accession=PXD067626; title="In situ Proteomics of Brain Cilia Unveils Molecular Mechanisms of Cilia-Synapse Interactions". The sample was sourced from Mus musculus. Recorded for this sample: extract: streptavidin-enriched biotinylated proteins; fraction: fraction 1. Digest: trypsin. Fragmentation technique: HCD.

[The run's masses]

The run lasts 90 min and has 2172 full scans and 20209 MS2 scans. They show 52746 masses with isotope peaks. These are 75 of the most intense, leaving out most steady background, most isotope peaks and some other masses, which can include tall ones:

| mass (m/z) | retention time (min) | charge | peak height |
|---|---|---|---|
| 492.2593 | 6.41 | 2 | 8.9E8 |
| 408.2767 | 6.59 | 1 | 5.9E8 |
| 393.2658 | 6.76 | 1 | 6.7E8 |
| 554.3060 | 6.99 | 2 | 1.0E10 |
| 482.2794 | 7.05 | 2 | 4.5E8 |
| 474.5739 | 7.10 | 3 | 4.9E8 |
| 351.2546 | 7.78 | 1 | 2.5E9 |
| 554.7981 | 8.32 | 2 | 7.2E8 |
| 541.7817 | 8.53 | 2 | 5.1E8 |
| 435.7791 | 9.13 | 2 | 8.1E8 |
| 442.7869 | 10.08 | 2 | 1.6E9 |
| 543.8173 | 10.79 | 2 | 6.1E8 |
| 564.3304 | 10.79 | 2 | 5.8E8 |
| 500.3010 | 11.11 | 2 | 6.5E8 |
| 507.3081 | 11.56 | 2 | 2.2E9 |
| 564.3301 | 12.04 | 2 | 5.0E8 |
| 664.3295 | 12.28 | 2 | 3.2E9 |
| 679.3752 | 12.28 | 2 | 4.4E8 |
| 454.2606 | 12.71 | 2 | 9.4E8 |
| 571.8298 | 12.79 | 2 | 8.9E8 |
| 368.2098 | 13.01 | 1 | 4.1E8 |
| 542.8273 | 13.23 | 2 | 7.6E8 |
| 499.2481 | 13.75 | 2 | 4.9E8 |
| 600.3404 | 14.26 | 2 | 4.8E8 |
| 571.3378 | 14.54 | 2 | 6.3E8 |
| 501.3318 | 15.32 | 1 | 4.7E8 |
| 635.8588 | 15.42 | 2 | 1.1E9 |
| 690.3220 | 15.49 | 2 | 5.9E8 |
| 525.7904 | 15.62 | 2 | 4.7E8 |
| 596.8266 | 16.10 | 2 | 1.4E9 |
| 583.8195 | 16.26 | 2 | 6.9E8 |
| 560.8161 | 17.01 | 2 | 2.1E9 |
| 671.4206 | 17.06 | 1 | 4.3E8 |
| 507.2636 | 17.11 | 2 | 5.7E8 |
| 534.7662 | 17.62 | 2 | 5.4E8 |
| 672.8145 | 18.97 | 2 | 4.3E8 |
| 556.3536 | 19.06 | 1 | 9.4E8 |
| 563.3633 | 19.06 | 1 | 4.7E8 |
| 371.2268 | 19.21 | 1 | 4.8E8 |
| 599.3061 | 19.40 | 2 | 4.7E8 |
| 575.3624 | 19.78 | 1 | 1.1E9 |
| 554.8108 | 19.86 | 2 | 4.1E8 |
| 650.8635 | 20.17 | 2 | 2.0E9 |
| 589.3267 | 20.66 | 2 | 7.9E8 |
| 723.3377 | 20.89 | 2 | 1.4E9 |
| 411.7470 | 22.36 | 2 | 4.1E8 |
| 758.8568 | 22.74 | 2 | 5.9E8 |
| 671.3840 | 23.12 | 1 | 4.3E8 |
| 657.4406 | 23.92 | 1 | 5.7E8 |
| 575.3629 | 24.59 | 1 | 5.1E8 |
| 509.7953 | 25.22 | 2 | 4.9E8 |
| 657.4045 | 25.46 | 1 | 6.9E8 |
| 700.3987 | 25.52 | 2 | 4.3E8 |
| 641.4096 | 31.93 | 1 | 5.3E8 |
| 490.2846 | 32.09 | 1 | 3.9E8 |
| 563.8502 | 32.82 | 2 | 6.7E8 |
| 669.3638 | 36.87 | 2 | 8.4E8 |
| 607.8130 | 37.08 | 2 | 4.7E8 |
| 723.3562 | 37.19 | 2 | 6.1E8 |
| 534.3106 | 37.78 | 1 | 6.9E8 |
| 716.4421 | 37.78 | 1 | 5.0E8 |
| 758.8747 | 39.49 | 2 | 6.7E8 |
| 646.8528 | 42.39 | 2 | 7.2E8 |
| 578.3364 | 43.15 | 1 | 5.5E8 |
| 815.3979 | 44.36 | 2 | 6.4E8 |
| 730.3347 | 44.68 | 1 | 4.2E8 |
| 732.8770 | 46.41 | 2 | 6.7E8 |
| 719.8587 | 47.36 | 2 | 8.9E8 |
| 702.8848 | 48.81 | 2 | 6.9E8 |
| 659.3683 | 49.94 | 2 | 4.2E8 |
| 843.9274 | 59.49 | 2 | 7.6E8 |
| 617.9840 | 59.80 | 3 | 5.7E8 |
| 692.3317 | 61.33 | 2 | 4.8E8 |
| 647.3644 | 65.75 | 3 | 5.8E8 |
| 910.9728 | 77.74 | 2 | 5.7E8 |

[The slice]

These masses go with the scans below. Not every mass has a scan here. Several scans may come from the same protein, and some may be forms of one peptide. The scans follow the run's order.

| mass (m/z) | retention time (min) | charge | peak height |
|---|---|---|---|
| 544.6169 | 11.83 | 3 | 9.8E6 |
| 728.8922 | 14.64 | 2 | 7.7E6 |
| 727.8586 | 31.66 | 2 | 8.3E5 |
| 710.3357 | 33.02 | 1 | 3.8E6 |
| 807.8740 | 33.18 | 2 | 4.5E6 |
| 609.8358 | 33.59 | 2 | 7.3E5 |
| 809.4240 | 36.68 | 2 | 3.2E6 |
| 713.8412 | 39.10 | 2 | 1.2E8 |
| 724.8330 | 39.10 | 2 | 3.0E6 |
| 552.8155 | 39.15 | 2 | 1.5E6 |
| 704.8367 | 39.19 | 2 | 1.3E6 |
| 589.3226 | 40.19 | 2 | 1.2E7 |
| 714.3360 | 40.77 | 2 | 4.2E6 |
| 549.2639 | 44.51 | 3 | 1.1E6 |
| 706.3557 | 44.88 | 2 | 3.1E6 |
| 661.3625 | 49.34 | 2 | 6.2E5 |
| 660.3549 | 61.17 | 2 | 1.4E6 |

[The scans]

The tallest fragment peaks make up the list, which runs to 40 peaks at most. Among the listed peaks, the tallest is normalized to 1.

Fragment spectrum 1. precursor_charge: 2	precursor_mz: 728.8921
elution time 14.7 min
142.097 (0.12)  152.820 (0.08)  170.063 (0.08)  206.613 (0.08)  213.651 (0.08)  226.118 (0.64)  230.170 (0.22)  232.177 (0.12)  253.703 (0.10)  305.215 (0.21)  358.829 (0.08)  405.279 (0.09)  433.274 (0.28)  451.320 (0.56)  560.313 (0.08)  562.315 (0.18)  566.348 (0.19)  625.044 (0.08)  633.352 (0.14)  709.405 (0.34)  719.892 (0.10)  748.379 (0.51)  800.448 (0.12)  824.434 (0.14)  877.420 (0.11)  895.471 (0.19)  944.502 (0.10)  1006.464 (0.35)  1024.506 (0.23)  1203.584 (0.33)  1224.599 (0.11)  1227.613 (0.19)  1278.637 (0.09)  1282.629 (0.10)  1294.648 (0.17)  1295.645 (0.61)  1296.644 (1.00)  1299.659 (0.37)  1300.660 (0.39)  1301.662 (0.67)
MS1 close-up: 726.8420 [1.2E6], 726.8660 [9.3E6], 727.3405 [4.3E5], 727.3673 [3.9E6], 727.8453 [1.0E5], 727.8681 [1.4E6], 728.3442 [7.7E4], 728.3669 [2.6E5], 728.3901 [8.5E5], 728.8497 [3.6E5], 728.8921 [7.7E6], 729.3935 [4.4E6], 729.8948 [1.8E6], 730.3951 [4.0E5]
Fragment ions: tag ion at 305.215, a1 at 405.279, b1 at 433.274, y1 at 451.320, b2 at 562.315, b3 at 633.352, y3 at 709.405, p-H2O 2+ at 719.892, b4 at 748.379, y4 at 824.434, b5 at 877.420, y5 at 895.471, b6 at 1006.464, y6 at 1024.506
Hits:
1) [+304.2071]-QEADEEK[+304.2071] | 99%

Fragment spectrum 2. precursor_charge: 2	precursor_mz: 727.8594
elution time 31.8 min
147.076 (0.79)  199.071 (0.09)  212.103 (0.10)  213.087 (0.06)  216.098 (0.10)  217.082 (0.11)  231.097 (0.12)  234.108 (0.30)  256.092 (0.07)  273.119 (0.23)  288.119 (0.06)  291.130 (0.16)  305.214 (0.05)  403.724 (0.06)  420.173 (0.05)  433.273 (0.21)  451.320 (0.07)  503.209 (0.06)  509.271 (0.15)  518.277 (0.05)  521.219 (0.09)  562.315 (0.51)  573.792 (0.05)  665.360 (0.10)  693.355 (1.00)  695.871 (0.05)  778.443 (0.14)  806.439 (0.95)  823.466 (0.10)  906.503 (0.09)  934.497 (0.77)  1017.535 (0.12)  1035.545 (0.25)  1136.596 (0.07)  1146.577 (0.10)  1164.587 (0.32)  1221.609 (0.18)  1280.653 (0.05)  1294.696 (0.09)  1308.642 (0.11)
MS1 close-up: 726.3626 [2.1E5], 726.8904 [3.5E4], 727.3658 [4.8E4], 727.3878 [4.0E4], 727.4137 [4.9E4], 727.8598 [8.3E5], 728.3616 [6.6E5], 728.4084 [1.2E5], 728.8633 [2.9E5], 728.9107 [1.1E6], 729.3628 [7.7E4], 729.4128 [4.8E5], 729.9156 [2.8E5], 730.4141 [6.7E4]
Fragment ions: y1 at 147.076, internal-TE-H2O at 213.087, y2-H2O at 216.098, y2-NH3 at 217.082, internal-TE at 231.097, y2 at 234.108, y3-H2O at 273.119, internal-TEG at 288.119, y3 at 291.130, tag ion at 305.214, y4 at 420.173, b1 at 433.273, y5-H2O at 503.209, y5 at 521.219, b2 at 562.315, a3 at 665.360, b3 at 693.355, a4 at 778.443, b4 at 806.439, a5 at 906.503, b5 at 934.497, b6-H2O at 1017.535, b6 at 1035.545, a7 at 1136.596, b7-H2O at 1146.577, b7 at 1164.587, b8 at 1221.609, a9 at 1280.653, b9 at 1308.642
Hits:
1) [+304.2071]-QEMLQTEGSQ | 99%

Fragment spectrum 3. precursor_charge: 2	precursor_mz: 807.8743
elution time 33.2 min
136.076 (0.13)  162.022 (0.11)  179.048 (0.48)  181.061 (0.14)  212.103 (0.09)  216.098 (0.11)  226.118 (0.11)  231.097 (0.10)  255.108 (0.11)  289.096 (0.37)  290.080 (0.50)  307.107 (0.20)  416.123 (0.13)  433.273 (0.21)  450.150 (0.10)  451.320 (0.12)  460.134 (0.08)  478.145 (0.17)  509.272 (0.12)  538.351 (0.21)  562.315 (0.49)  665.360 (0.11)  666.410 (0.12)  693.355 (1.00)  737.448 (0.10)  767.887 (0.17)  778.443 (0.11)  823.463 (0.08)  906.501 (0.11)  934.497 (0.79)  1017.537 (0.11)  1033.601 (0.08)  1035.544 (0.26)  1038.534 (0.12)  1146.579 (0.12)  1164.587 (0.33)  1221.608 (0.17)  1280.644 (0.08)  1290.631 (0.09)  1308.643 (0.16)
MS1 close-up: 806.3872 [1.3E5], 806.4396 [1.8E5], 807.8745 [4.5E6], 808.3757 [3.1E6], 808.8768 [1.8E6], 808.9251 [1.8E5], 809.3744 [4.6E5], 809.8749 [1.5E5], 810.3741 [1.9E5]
Compared with scan 2, the neutral mass is about 160.03 Da heavier. The peaks in common include that scan's b1, b2, b3, b5, b6, b7, b8 and b9. Shifted by that mass: scan 2's y1 to 307.107 (y2 here).
Fragment ions: y1 at 179.048, internal-SQ at 216.098, internal-TE at 231.097, y2-H2O at 289.096, y2-NH3 at 290.080, y2 at 307.107, b1 at 433.273, b2 at 562.315, a3 at 665.360, b3 at 693.355, a5 at 906.501, b5 at 934.497, b6-H2O at 1017.537, b6 at 1035.544, b7-H2O at 1146.579, b7 at 1164.587, b8 at 1221.608, a9 at 1280.644, b9-H2O at 1290.631, b9 at 1308.643
Hits:
1) [+304.2071]-QEMLQTEGSQC[+57.0215] | 99%

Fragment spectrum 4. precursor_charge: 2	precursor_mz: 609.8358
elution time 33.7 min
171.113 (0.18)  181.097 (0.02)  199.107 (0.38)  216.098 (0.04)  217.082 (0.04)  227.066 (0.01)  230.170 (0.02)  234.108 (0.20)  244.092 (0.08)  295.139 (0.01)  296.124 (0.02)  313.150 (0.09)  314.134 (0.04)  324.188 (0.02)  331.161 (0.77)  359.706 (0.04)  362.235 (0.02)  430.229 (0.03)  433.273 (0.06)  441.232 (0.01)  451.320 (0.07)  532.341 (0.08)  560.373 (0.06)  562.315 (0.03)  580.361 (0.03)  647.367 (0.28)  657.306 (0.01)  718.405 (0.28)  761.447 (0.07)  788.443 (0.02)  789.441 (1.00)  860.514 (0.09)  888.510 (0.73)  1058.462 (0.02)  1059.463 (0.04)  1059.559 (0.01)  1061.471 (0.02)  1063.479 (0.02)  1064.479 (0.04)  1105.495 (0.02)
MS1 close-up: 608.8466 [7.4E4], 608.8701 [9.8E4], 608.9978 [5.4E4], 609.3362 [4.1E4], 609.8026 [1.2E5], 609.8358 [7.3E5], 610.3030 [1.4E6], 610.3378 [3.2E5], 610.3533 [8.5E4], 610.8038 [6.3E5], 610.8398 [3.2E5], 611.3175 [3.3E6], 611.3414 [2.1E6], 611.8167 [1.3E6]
Fragment ions: internal-AV at 171.113, internal-PT-H2O at 181.097, internal-PT at 199.107, y2-H2O at 216.098, y2-NH3 at 217.082, y2 at 234.108, y3-H2O at 313.150, y3-NH3 at 314.134, y3 at 331.161, b1 at 362.235, y4 at 430.229, b2 at 433.273, b3 at 532.341, b4 at 647.367, b5 at 718.405, a6 at 761.447, b6 at 789.441, a7 at 860.514, b7 at 888.510
Hits:
1) [+304.2071]-GAVDAAVPTN | 99%

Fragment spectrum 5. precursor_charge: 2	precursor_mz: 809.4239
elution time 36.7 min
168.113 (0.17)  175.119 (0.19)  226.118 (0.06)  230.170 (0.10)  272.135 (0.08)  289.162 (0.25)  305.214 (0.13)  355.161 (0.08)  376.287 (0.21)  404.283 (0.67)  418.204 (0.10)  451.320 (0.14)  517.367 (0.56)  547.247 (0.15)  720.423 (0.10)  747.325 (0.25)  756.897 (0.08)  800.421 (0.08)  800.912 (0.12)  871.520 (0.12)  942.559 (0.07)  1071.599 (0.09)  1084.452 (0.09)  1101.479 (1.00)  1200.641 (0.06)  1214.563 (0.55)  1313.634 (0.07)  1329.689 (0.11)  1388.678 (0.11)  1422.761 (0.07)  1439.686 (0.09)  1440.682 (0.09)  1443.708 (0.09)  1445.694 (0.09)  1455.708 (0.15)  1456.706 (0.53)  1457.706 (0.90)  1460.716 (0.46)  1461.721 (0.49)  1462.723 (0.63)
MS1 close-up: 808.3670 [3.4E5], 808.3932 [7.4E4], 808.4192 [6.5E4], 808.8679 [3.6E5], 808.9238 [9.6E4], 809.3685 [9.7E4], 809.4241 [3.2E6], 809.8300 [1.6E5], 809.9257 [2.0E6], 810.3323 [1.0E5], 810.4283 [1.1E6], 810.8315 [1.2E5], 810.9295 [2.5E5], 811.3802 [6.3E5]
Fragment ions: y1 at 175.119, internal-PQ at 226.118, y2-NH3 at 272.135, y2 at 289.162, tag ion at 305.214, internal-PQE at 355.161, a1 at 376.287, b1 at 404.283, y3 at 418.204, b2 at 517.367, y4 at 547.247, y6 at 747.325, p-H2O 2+ at 800.421, p-NH3 2+ at 800.912, b5 at 871.520, b6 at 942.559, b7 at 1071.599, y9-NH3 at 1084.452, y9 at 1101.479, b8 at 1200.641, y10 at 1214.563, b9 at 1329.689
Hits:
1) [+304.2071]-VLPQEAEEENR | 99%

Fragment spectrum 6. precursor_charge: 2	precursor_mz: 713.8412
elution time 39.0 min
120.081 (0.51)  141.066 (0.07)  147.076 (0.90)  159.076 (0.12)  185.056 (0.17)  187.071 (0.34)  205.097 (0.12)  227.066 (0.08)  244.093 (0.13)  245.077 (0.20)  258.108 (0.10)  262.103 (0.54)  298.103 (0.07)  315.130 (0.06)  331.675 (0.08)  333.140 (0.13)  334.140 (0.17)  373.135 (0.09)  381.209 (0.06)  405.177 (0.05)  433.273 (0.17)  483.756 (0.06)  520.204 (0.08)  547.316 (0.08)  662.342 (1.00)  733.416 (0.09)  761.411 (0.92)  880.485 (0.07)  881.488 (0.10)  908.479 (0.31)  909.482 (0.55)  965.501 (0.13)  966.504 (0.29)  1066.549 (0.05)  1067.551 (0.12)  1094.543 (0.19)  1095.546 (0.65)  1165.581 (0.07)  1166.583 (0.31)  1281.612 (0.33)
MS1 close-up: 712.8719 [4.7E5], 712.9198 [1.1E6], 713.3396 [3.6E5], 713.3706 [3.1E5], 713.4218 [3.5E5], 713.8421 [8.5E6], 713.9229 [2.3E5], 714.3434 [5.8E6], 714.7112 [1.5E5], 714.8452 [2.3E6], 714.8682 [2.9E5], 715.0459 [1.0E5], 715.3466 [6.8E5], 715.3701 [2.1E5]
Fragment ions: Imm-F at 120.081, y1 at 147.076, internal-GE-CO at 159.076, internal-GE at 187.071, internal-FG at 205.097, y2-H2O at 244.093, y2-NH3 at 245.077, internal-GEA at 258.108, y2 at 262.103, y3-H2O at 315.130, y3 at 333.140, internal-FGE at 334.140, internal-GEAD at 373.135, internal-FGEA at 405.177, b1 at 433.273, b2 at 547.316, b3 at 662.342, a4 at 733.416, b4 at 761.411, a5 at 880.485, b5 at 908.479, b6 at 965.501, a7 at 1066.549, b7 at 1094.543, b8 at 1165.581
Hits:
1) [+304.2071]-QNDVFGEADQ | 99%

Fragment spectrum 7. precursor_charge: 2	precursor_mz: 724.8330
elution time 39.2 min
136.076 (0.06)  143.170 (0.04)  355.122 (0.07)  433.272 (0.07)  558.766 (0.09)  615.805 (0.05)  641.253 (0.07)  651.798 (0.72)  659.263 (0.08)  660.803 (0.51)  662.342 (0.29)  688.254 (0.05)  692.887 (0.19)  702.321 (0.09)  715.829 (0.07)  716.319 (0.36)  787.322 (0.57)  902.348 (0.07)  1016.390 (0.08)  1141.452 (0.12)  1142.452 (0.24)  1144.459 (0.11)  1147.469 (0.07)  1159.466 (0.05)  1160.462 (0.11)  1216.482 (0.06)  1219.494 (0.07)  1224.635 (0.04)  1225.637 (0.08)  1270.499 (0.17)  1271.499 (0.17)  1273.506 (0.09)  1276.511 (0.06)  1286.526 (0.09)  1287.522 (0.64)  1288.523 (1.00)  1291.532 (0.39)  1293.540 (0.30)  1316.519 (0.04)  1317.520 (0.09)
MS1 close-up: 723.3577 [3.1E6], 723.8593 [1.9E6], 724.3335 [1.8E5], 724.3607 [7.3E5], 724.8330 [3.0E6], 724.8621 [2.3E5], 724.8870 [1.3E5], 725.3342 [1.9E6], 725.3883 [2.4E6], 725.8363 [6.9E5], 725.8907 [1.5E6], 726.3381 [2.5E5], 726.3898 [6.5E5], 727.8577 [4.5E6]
Relative to scan 6, the neutral mass is about 21.98 Da heavier. Recurring here: that scan's b1 and b3. Shifted by that mass: that scan's y3 to 355.122.
Fragment ions: y3 at 355.122, b1 at 433.272, b3 at 662.342, y6 at 688.254, p-H2O 2+ at 715.829, p-NH3 2+ at 716.319, y7 at 787.322, y8 at 902.348, y9 at 1016.390
Hits:
1) [+304.2071]-QNDVFGEADQ and a sodium ion in place of a proton (+21.982 Da), position not fixed by the fragments | 90%

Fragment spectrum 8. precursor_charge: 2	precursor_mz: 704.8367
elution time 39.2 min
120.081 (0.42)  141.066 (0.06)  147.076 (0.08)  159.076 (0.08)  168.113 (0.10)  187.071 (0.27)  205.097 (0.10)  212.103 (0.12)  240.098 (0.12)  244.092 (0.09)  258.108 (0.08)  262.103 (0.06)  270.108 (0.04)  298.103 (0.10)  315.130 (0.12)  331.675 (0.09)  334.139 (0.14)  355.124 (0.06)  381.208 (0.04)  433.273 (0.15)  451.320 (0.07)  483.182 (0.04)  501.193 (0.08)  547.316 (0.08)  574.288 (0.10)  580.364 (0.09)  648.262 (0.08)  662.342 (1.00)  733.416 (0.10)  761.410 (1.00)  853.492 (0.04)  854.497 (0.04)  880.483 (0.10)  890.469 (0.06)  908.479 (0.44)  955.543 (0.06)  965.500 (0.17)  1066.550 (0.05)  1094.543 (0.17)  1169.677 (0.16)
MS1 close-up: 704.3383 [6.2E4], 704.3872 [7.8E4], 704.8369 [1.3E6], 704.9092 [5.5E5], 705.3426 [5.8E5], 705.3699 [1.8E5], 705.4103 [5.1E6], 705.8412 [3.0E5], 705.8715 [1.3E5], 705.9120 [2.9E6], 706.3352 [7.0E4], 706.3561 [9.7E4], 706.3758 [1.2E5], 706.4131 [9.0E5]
Fragment ions: Imm-F at 120.081, y1 at 147.076, internal-GE-CO at 159.076, internal-GE at 187.071, internal-FG at 205.097, internal-GEA-H2O at 240.098, y2 at 244.092, internal-GEA at 258.108, y3-NH3 at 298.103, y3 at 315.130, internal-FGE at 334.139, internal-GEAD[-18.0106] at 355.124, b1 at 433.273, y5-H2O at 483.182, y5 at 501.193, b2 at 547.316, y6 at 648.262, b3 at 662.342, a4 at 733.416, b4 at 761.410, a5 at 880.483, b5-H2O at 890.469, b5 at 908.479, b6 at 965.500, a7 at 1066.550, b7 at 1094.543
Hits:
1) [+304.2071]-QNDVFGEAD[-18.0106]Q | 45%

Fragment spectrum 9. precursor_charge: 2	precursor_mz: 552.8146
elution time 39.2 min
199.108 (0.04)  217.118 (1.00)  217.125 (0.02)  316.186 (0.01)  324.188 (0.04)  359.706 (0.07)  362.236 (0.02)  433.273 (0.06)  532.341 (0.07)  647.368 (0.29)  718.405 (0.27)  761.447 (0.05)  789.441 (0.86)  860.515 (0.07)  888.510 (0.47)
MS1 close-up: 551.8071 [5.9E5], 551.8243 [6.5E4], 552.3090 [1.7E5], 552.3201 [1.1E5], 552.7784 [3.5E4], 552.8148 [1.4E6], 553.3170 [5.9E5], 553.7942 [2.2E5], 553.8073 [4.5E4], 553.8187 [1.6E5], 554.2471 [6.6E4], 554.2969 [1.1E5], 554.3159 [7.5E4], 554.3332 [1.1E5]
Against scan 4, the neutral mass is about 114.04 Da lighter. Shared peaks include that scan's b1, b2, b3, b4, b5, b6 and b7. Moved by the same mass: that scan's y3 to 217.118 (y2 here), y4 to 316.186 (y3 here).
Fragment ions: y2-H2O at 199.108, y2 at 217.118, y3 at 316.186, b1 at 362.236, b2 at 433.273, b3 at 532.341, b4 at 647.368, b5 at 718.405, a6 at 761.447, b6 at 789.441, a7 at 860.515, b7 at 888.510
Hits:
1) [+304.2071]-GAVDAAVPT | 99%

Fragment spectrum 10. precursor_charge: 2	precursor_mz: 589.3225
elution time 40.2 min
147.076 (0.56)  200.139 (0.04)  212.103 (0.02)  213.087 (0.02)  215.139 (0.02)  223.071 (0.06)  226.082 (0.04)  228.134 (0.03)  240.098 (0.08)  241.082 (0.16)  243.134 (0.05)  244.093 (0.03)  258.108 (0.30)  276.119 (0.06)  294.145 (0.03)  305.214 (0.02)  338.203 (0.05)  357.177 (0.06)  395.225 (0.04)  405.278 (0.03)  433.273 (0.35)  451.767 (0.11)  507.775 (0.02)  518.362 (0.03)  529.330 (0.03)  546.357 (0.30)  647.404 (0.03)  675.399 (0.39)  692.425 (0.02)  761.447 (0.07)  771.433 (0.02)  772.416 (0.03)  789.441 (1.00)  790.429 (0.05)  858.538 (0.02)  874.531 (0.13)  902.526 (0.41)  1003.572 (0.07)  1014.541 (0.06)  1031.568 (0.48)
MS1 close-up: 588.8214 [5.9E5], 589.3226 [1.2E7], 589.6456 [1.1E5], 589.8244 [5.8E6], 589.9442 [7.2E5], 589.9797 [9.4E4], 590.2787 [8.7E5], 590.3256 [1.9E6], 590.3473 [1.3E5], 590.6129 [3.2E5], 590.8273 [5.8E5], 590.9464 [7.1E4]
Fragment ions: y1 at 147.076, internal-NL-CO at 200.139, internal-LE-CO at 215.139, internal-EN-H2O at 226.082, internal-NL at 228.134, internal-LE at 243.134, internal-EN at 244.093, y2-H2O at 258.108, y2 at 276.119, tag ion at 305.214, internal-LEN at 357.177, a1 at 405.278, b1 at 433.273, a2 at 518.362, b2-NH3 at 529.330, b2 at 546.357, a3 at 647.404, b3 at 675.399, a4 at 761.447, b4-H2O at 771.433, b4-NH3 at 772.416, b4 at 789.441, a5 at 874.531, b5 at 902.526, a6 at 1003.572, b6-NH3 at 1014.541, b6 at 1031.568
Hits:
1) [+304.2071]-QLENLEQ | 99%

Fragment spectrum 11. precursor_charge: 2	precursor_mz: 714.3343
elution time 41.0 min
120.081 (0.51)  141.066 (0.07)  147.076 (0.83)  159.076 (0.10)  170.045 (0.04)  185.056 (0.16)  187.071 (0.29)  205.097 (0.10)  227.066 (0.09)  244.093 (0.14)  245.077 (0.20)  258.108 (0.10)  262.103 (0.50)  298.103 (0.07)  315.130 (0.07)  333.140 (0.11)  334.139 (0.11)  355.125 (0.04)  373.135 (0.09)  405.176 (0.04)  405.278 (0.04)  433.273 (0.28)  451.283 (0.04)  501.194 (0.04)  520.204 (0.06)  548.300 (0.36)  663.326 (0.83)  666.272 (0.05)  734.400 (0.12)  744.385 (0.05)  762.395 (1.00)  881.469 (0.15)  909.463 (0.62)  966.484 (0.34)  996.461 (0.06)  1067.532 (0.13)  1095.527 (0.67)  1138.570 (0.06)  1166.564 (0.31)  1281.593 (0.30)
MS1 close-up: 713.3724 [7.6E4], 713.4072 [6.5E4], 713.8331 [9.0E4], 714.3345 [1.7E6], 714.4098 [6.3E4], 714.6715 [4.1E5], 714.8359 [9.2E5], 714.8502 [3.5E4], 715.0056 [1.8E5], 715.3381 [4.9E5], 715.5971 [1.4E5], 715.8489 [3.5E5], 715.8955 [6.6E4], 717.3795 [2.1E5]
Relative to scan 6, this peptide measures about 0.99 Da heavier. The peaks in common include that scan's b1, y1, y2 and y3. Shifted by that mass: scan 6's b2 to 548.300, b3 to 663.326, b4 to 762.395, b5 to 909.463, b6 to 966.484.
Fragment ions: Imm-F at 120.081, y1 at 147.076, internal-GE-CO at 159.076, internal-GE at 187.071, internal-FG at 205.097, y2-H2O at 244.093, y2-NH3 at 245.077, internal-GEA at 258.108, y2 at 262.103, y3-H2O at 315.130, y3 at 333.140, internal-FGE at 334.139, internal-GEAD at 373.135, internal-FGEA at 405.176, a1 at 405.278, b1 at 433.273, y5-H2O at 501.194, b2 at 548.300, b3 at 663.326, y6 at 666.272, a4 at 734.400, b4-H2O at 744.385, b4 at 762.395, a5 at 881.469, b5 at 909.463, b6 at 966.484, a7 at 1067.532, b7 at 1095.527, a8 at 1138.570, b8 at 1166.564, b9 at 1281.593
Hits:
1) [+304.2071]-QN[+0.9840]DVFGEADQ | 99%

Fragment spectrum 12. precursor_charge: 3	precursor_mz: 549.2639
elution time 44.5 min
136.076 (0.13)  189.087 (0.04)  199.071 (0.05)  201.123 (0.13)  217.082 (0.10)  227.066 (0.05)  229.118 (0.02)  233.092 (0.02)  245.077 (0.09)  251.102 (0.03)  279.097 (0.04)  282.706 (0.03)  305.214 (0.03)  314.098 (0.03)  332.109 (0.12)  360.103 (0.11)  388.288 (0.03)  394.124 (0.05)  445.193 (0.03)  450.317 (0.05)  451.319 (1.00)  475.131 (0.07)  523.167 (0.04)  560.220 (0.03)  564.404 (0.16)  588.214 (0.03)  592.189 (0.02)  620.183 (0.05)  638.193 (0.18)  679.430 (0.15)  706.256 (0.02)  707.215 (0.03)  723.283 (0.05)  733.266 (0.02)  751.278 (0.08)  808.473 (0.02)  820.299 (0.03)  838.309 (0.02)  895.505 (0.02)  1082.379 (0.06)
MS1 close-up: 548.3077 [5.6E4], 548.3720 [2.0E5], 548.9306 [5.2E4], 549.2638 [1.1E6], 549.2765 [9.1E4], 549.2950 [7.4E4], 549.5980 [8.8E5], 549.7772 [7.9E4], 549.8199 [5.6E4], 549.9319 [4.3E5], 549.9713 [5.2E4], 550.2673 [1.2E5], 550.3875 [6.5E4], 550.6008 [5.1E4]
Fragment ions: Imm-Y at 136.076, internal-SE-CO at 189.087, internal-SE-H2O at 199.071, internal-IS at 201.123, internal-SE at 217.082, internal-DE-H2O at 227.066, internal-DI at 229.118, internal-DE at 245.077, a2 at 251.102, b2 at 279.097, y2 2+ at 282.706, tag ion at 305.214, internal-SED-H2O at 314.098, internal-SED at 332.109, internal-DDE at 360.103, b3 at 394.124, internal-EDIS at 445.193, y1 at 451.319, internal-DDED at 475.131, b4 at 523.167, y2 at 564.404, b5-H2O at 620.183, b5 at 638.193, y3 at 679.430, a6 at 723.283, b6-H2O at 733.266, b6 at 751.278, y4 at 808.473, b7-H2O at 820.299, b7 at 838.309, y5 at 895.505, b9 at 1082.379
Hits:
1) YDDEDISEDIK[+304.2071] | 99%

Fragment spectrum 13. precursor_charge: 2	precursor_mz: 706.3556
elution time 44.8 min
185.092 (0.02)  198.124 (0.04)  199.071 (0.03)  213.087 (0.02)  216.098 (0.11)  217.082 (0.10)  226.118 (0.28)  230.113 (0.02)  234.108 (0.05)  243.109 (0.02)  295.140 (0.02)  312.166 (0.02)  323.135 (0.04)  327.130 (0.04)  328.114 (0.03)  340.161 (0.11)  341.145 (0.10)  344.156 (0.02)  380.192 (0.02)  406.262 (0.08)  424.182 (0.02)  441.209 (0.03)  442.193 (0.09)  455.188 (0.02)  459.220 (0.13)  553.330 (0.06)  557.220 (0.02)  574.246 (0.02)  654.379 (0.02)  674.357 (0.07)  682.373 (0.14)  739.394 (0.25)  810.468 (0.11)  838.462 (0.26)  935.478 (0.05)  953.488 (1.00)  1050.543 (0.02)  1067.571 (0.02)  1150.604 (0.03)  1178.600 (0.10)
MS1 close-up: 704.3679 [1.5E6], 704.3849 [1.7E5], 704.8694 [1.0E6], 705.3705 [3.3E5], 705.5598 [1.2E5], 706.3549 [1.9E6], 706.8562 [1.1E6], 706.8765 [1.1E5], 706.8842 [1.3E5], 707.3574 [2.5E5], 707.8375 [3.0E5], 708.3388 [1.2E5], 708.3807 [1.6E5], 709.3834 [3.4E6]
Fragment ions: internal-DP-CO at 185.092, internal-PQ-CO at 198.124, internal-DP at 213.087, y2-H2O at 216.098, y2-NH3 at 217.082, internal-PQ at 226.118, y2 at 234.108, internal-QN at 243.109, internal-PQN at 340.161, internal-DPQ at 341.145, y3-H2O at 344.156, b1 at 406.262, y4-H2O at 441.209, y4-NH3 at 442.193, internal-DPQN at 455.188, y4 at 459.220, b2 at 553.330, y5-NH3 at 557.220, y5 at 574.246, a3 at 654.379, b3 at 682.373, b4 at 739.394, a5 at 810.468, b5 at 838.462, b6-H2O at 935.478, b6 at 953.488, b7 at 1050.543, a8 at 1150.604, b8 at 1178.600
Hits:
1) [+304.2071]-TFEGVDPQNT | 99%

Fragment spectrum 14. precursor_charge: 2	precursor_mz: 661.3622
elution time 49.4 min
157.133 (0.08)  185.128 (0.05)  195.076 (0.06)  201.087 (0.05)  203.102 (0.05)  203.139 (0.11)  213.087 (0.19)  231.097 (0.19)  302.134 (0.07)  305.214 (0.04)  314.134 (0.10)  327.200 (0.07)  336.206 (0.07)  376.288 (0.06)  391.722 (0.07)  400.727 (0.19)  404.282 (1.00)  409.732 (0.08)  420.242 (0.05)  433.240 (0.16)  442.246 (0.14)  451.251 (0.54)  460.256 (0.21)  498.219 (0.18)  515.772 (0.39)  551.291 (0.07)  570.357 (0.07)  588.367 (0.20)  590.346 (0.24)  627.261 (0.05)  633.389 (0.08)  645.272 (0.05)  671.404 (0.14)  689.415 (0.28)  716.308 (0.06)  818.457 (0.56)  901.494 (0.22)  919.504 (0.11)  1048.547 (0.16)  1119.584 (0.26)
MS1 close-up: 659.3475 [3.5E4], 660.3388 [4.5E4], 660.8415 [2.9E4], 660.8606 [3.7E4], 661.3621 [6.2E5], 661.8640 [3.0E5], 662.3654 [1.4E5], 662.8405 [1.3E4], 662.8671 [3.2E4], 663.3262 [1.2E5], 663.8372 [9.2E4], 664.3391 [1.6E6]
Fragment ions: y2-H2O at 185.128, internal-EA at 201.087, internal-TE-CO at 203.102, y2 at 203.139, internal-TE-H2O at 213.087, internal-TE at 231.097, internal-TEA at 302.134, tag ion at 305.214, a1 at 376.288, b1 at 404.282, b3-H2O at 570.357, b3 at 588.367, internal-PSTETE at 645.272, b4-H2O at 671.404, b4 at 689.415, b5 at 818.457, b6-H2O at 901.494, b6 at 919.504, b7 at 1048.547, b8 at 1119.584
Hits:
1) [+304.2071]-VPSTETEALA | 99%

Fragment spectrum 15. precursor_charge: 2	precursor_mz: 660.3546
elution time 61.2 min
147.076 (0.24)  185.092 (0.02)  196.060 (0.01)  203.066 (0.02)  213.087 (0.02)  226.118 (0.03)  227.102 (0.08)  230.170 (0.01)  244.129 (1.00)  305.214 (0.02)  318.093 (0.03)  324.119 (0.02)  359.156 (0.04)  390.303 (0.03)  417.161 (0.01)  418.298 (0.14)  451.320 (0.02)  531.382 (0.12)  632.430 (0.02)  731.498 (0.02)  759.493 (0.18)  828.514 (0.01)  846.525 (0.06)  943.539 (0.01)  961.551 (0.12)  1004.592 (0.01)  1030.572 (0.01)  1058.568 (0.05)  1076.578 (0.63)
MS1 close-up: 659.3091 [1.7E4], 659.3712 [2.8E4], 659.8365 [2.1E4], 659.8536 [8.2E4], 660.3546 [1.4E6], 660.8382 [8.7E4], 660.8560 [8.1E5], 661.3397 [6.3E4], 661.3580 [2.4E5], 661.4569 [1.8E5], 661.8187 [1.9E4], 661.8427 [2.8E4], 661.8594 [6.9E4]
Fragment ions: y1 at 147.076, internal-DP-CO at 185.092, internal-SD at 203.066, internal-DP at 213.087, y2-H2O at 226.118, y2-NH3 at 227.102, y2 at 244.129, tag ion at 305.214, internal-SDD at 318.093, y3 at 359.156, a1 at 390.303, internal-VSDD at 417.161, b1 at 418.298, b2 at 531.382, a3 at 632.430, a4 at 731.498, b4 at 759.493, b5-H2O at 828.514, b5 at 846.525, b6-H2O at 943.539, b6 at 961.551, b7-H2O at 1058.568, b7 at 1076.578
Hits:
1) [+304.2071]-LLEVSDDPQ | 99%

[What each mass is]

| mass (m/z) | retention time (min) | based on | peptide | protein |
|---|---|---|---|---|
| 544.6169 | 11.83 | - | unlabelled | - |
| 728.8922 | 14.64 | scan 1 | [+304.2071]-QEADEEK[+304.2071] | Epha4 (or a close relative) |
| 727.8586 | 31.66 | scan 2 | [+304.2071]-QEMLQTEGSQ | Atp6v1h |
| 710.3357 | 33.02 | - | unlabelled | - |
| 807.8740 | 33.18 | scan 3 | [+304.2071]-QEMLQTEGSQC[+57.0215] | Atp6v1h |
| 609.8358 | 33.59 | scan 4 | [+304.2071]-GAVDAAVPTN | Atp6v1h |
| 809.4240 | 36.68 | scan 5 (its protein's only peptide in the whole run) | [+304.2071]-VLPQEAEEENR | Stard3nl (rests on one peptide) |
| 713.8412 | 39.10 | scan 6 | [+304.2071]-QNDVFGEADQ | Gdi1 |
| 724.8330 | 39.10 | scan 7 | [+304.2071]-QNDVFGEADQ + a sodium ion in place of a proton (+21.982 Da) (site open) | Gdi1 |
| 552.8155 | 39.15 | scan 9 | [+304.2071]-GAVDAAVPT | Atp6v1h |
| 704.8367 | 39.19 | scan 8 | [+304.2071]-QNDVFGEAD[-18.0106]Q (only a guess) | Gdi1, if the peptide is right |
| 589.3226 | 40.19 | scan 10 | [+304.2071]-QLENLEQ | Atp6v1h |
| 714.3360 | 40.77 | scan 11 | [+304.2071]-QN[+0.9840]DVFGEADQ | Gdi1 |
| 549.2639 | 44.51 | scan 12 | YDDEDISEDIK[+304.2071] | Atp6v1h |
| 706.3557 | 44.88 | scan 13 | [+304.2071]-TFEGVDPQNT | Gdi1 |
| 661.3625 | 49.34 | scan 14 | [+304.2071]-VPSTETEALA | Gdi1 |
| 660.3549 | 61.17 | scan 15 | [+304.2071]-LLEVSDDPQ | Atp6v1h |

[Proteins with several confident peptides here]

- Scans 2, 3, 4, 9, 10, 12 and 15: 7 peptides of V-type proton ATPase subunit H (Atp6v1h, Q8BVE3). These scans cover residues 8-17, 63-73, 317-323, 326-336 and 397-405 of its 483 residues.
- Scans 6, 7, 11, 13 and 14: 3 peptides of Rab GDP dissociation inhibitor alpha (Gdi1, P50396). These scans cover residues 119-128, 157-166 and 438-447 of its 447 residues. Scan 8 may belong here too.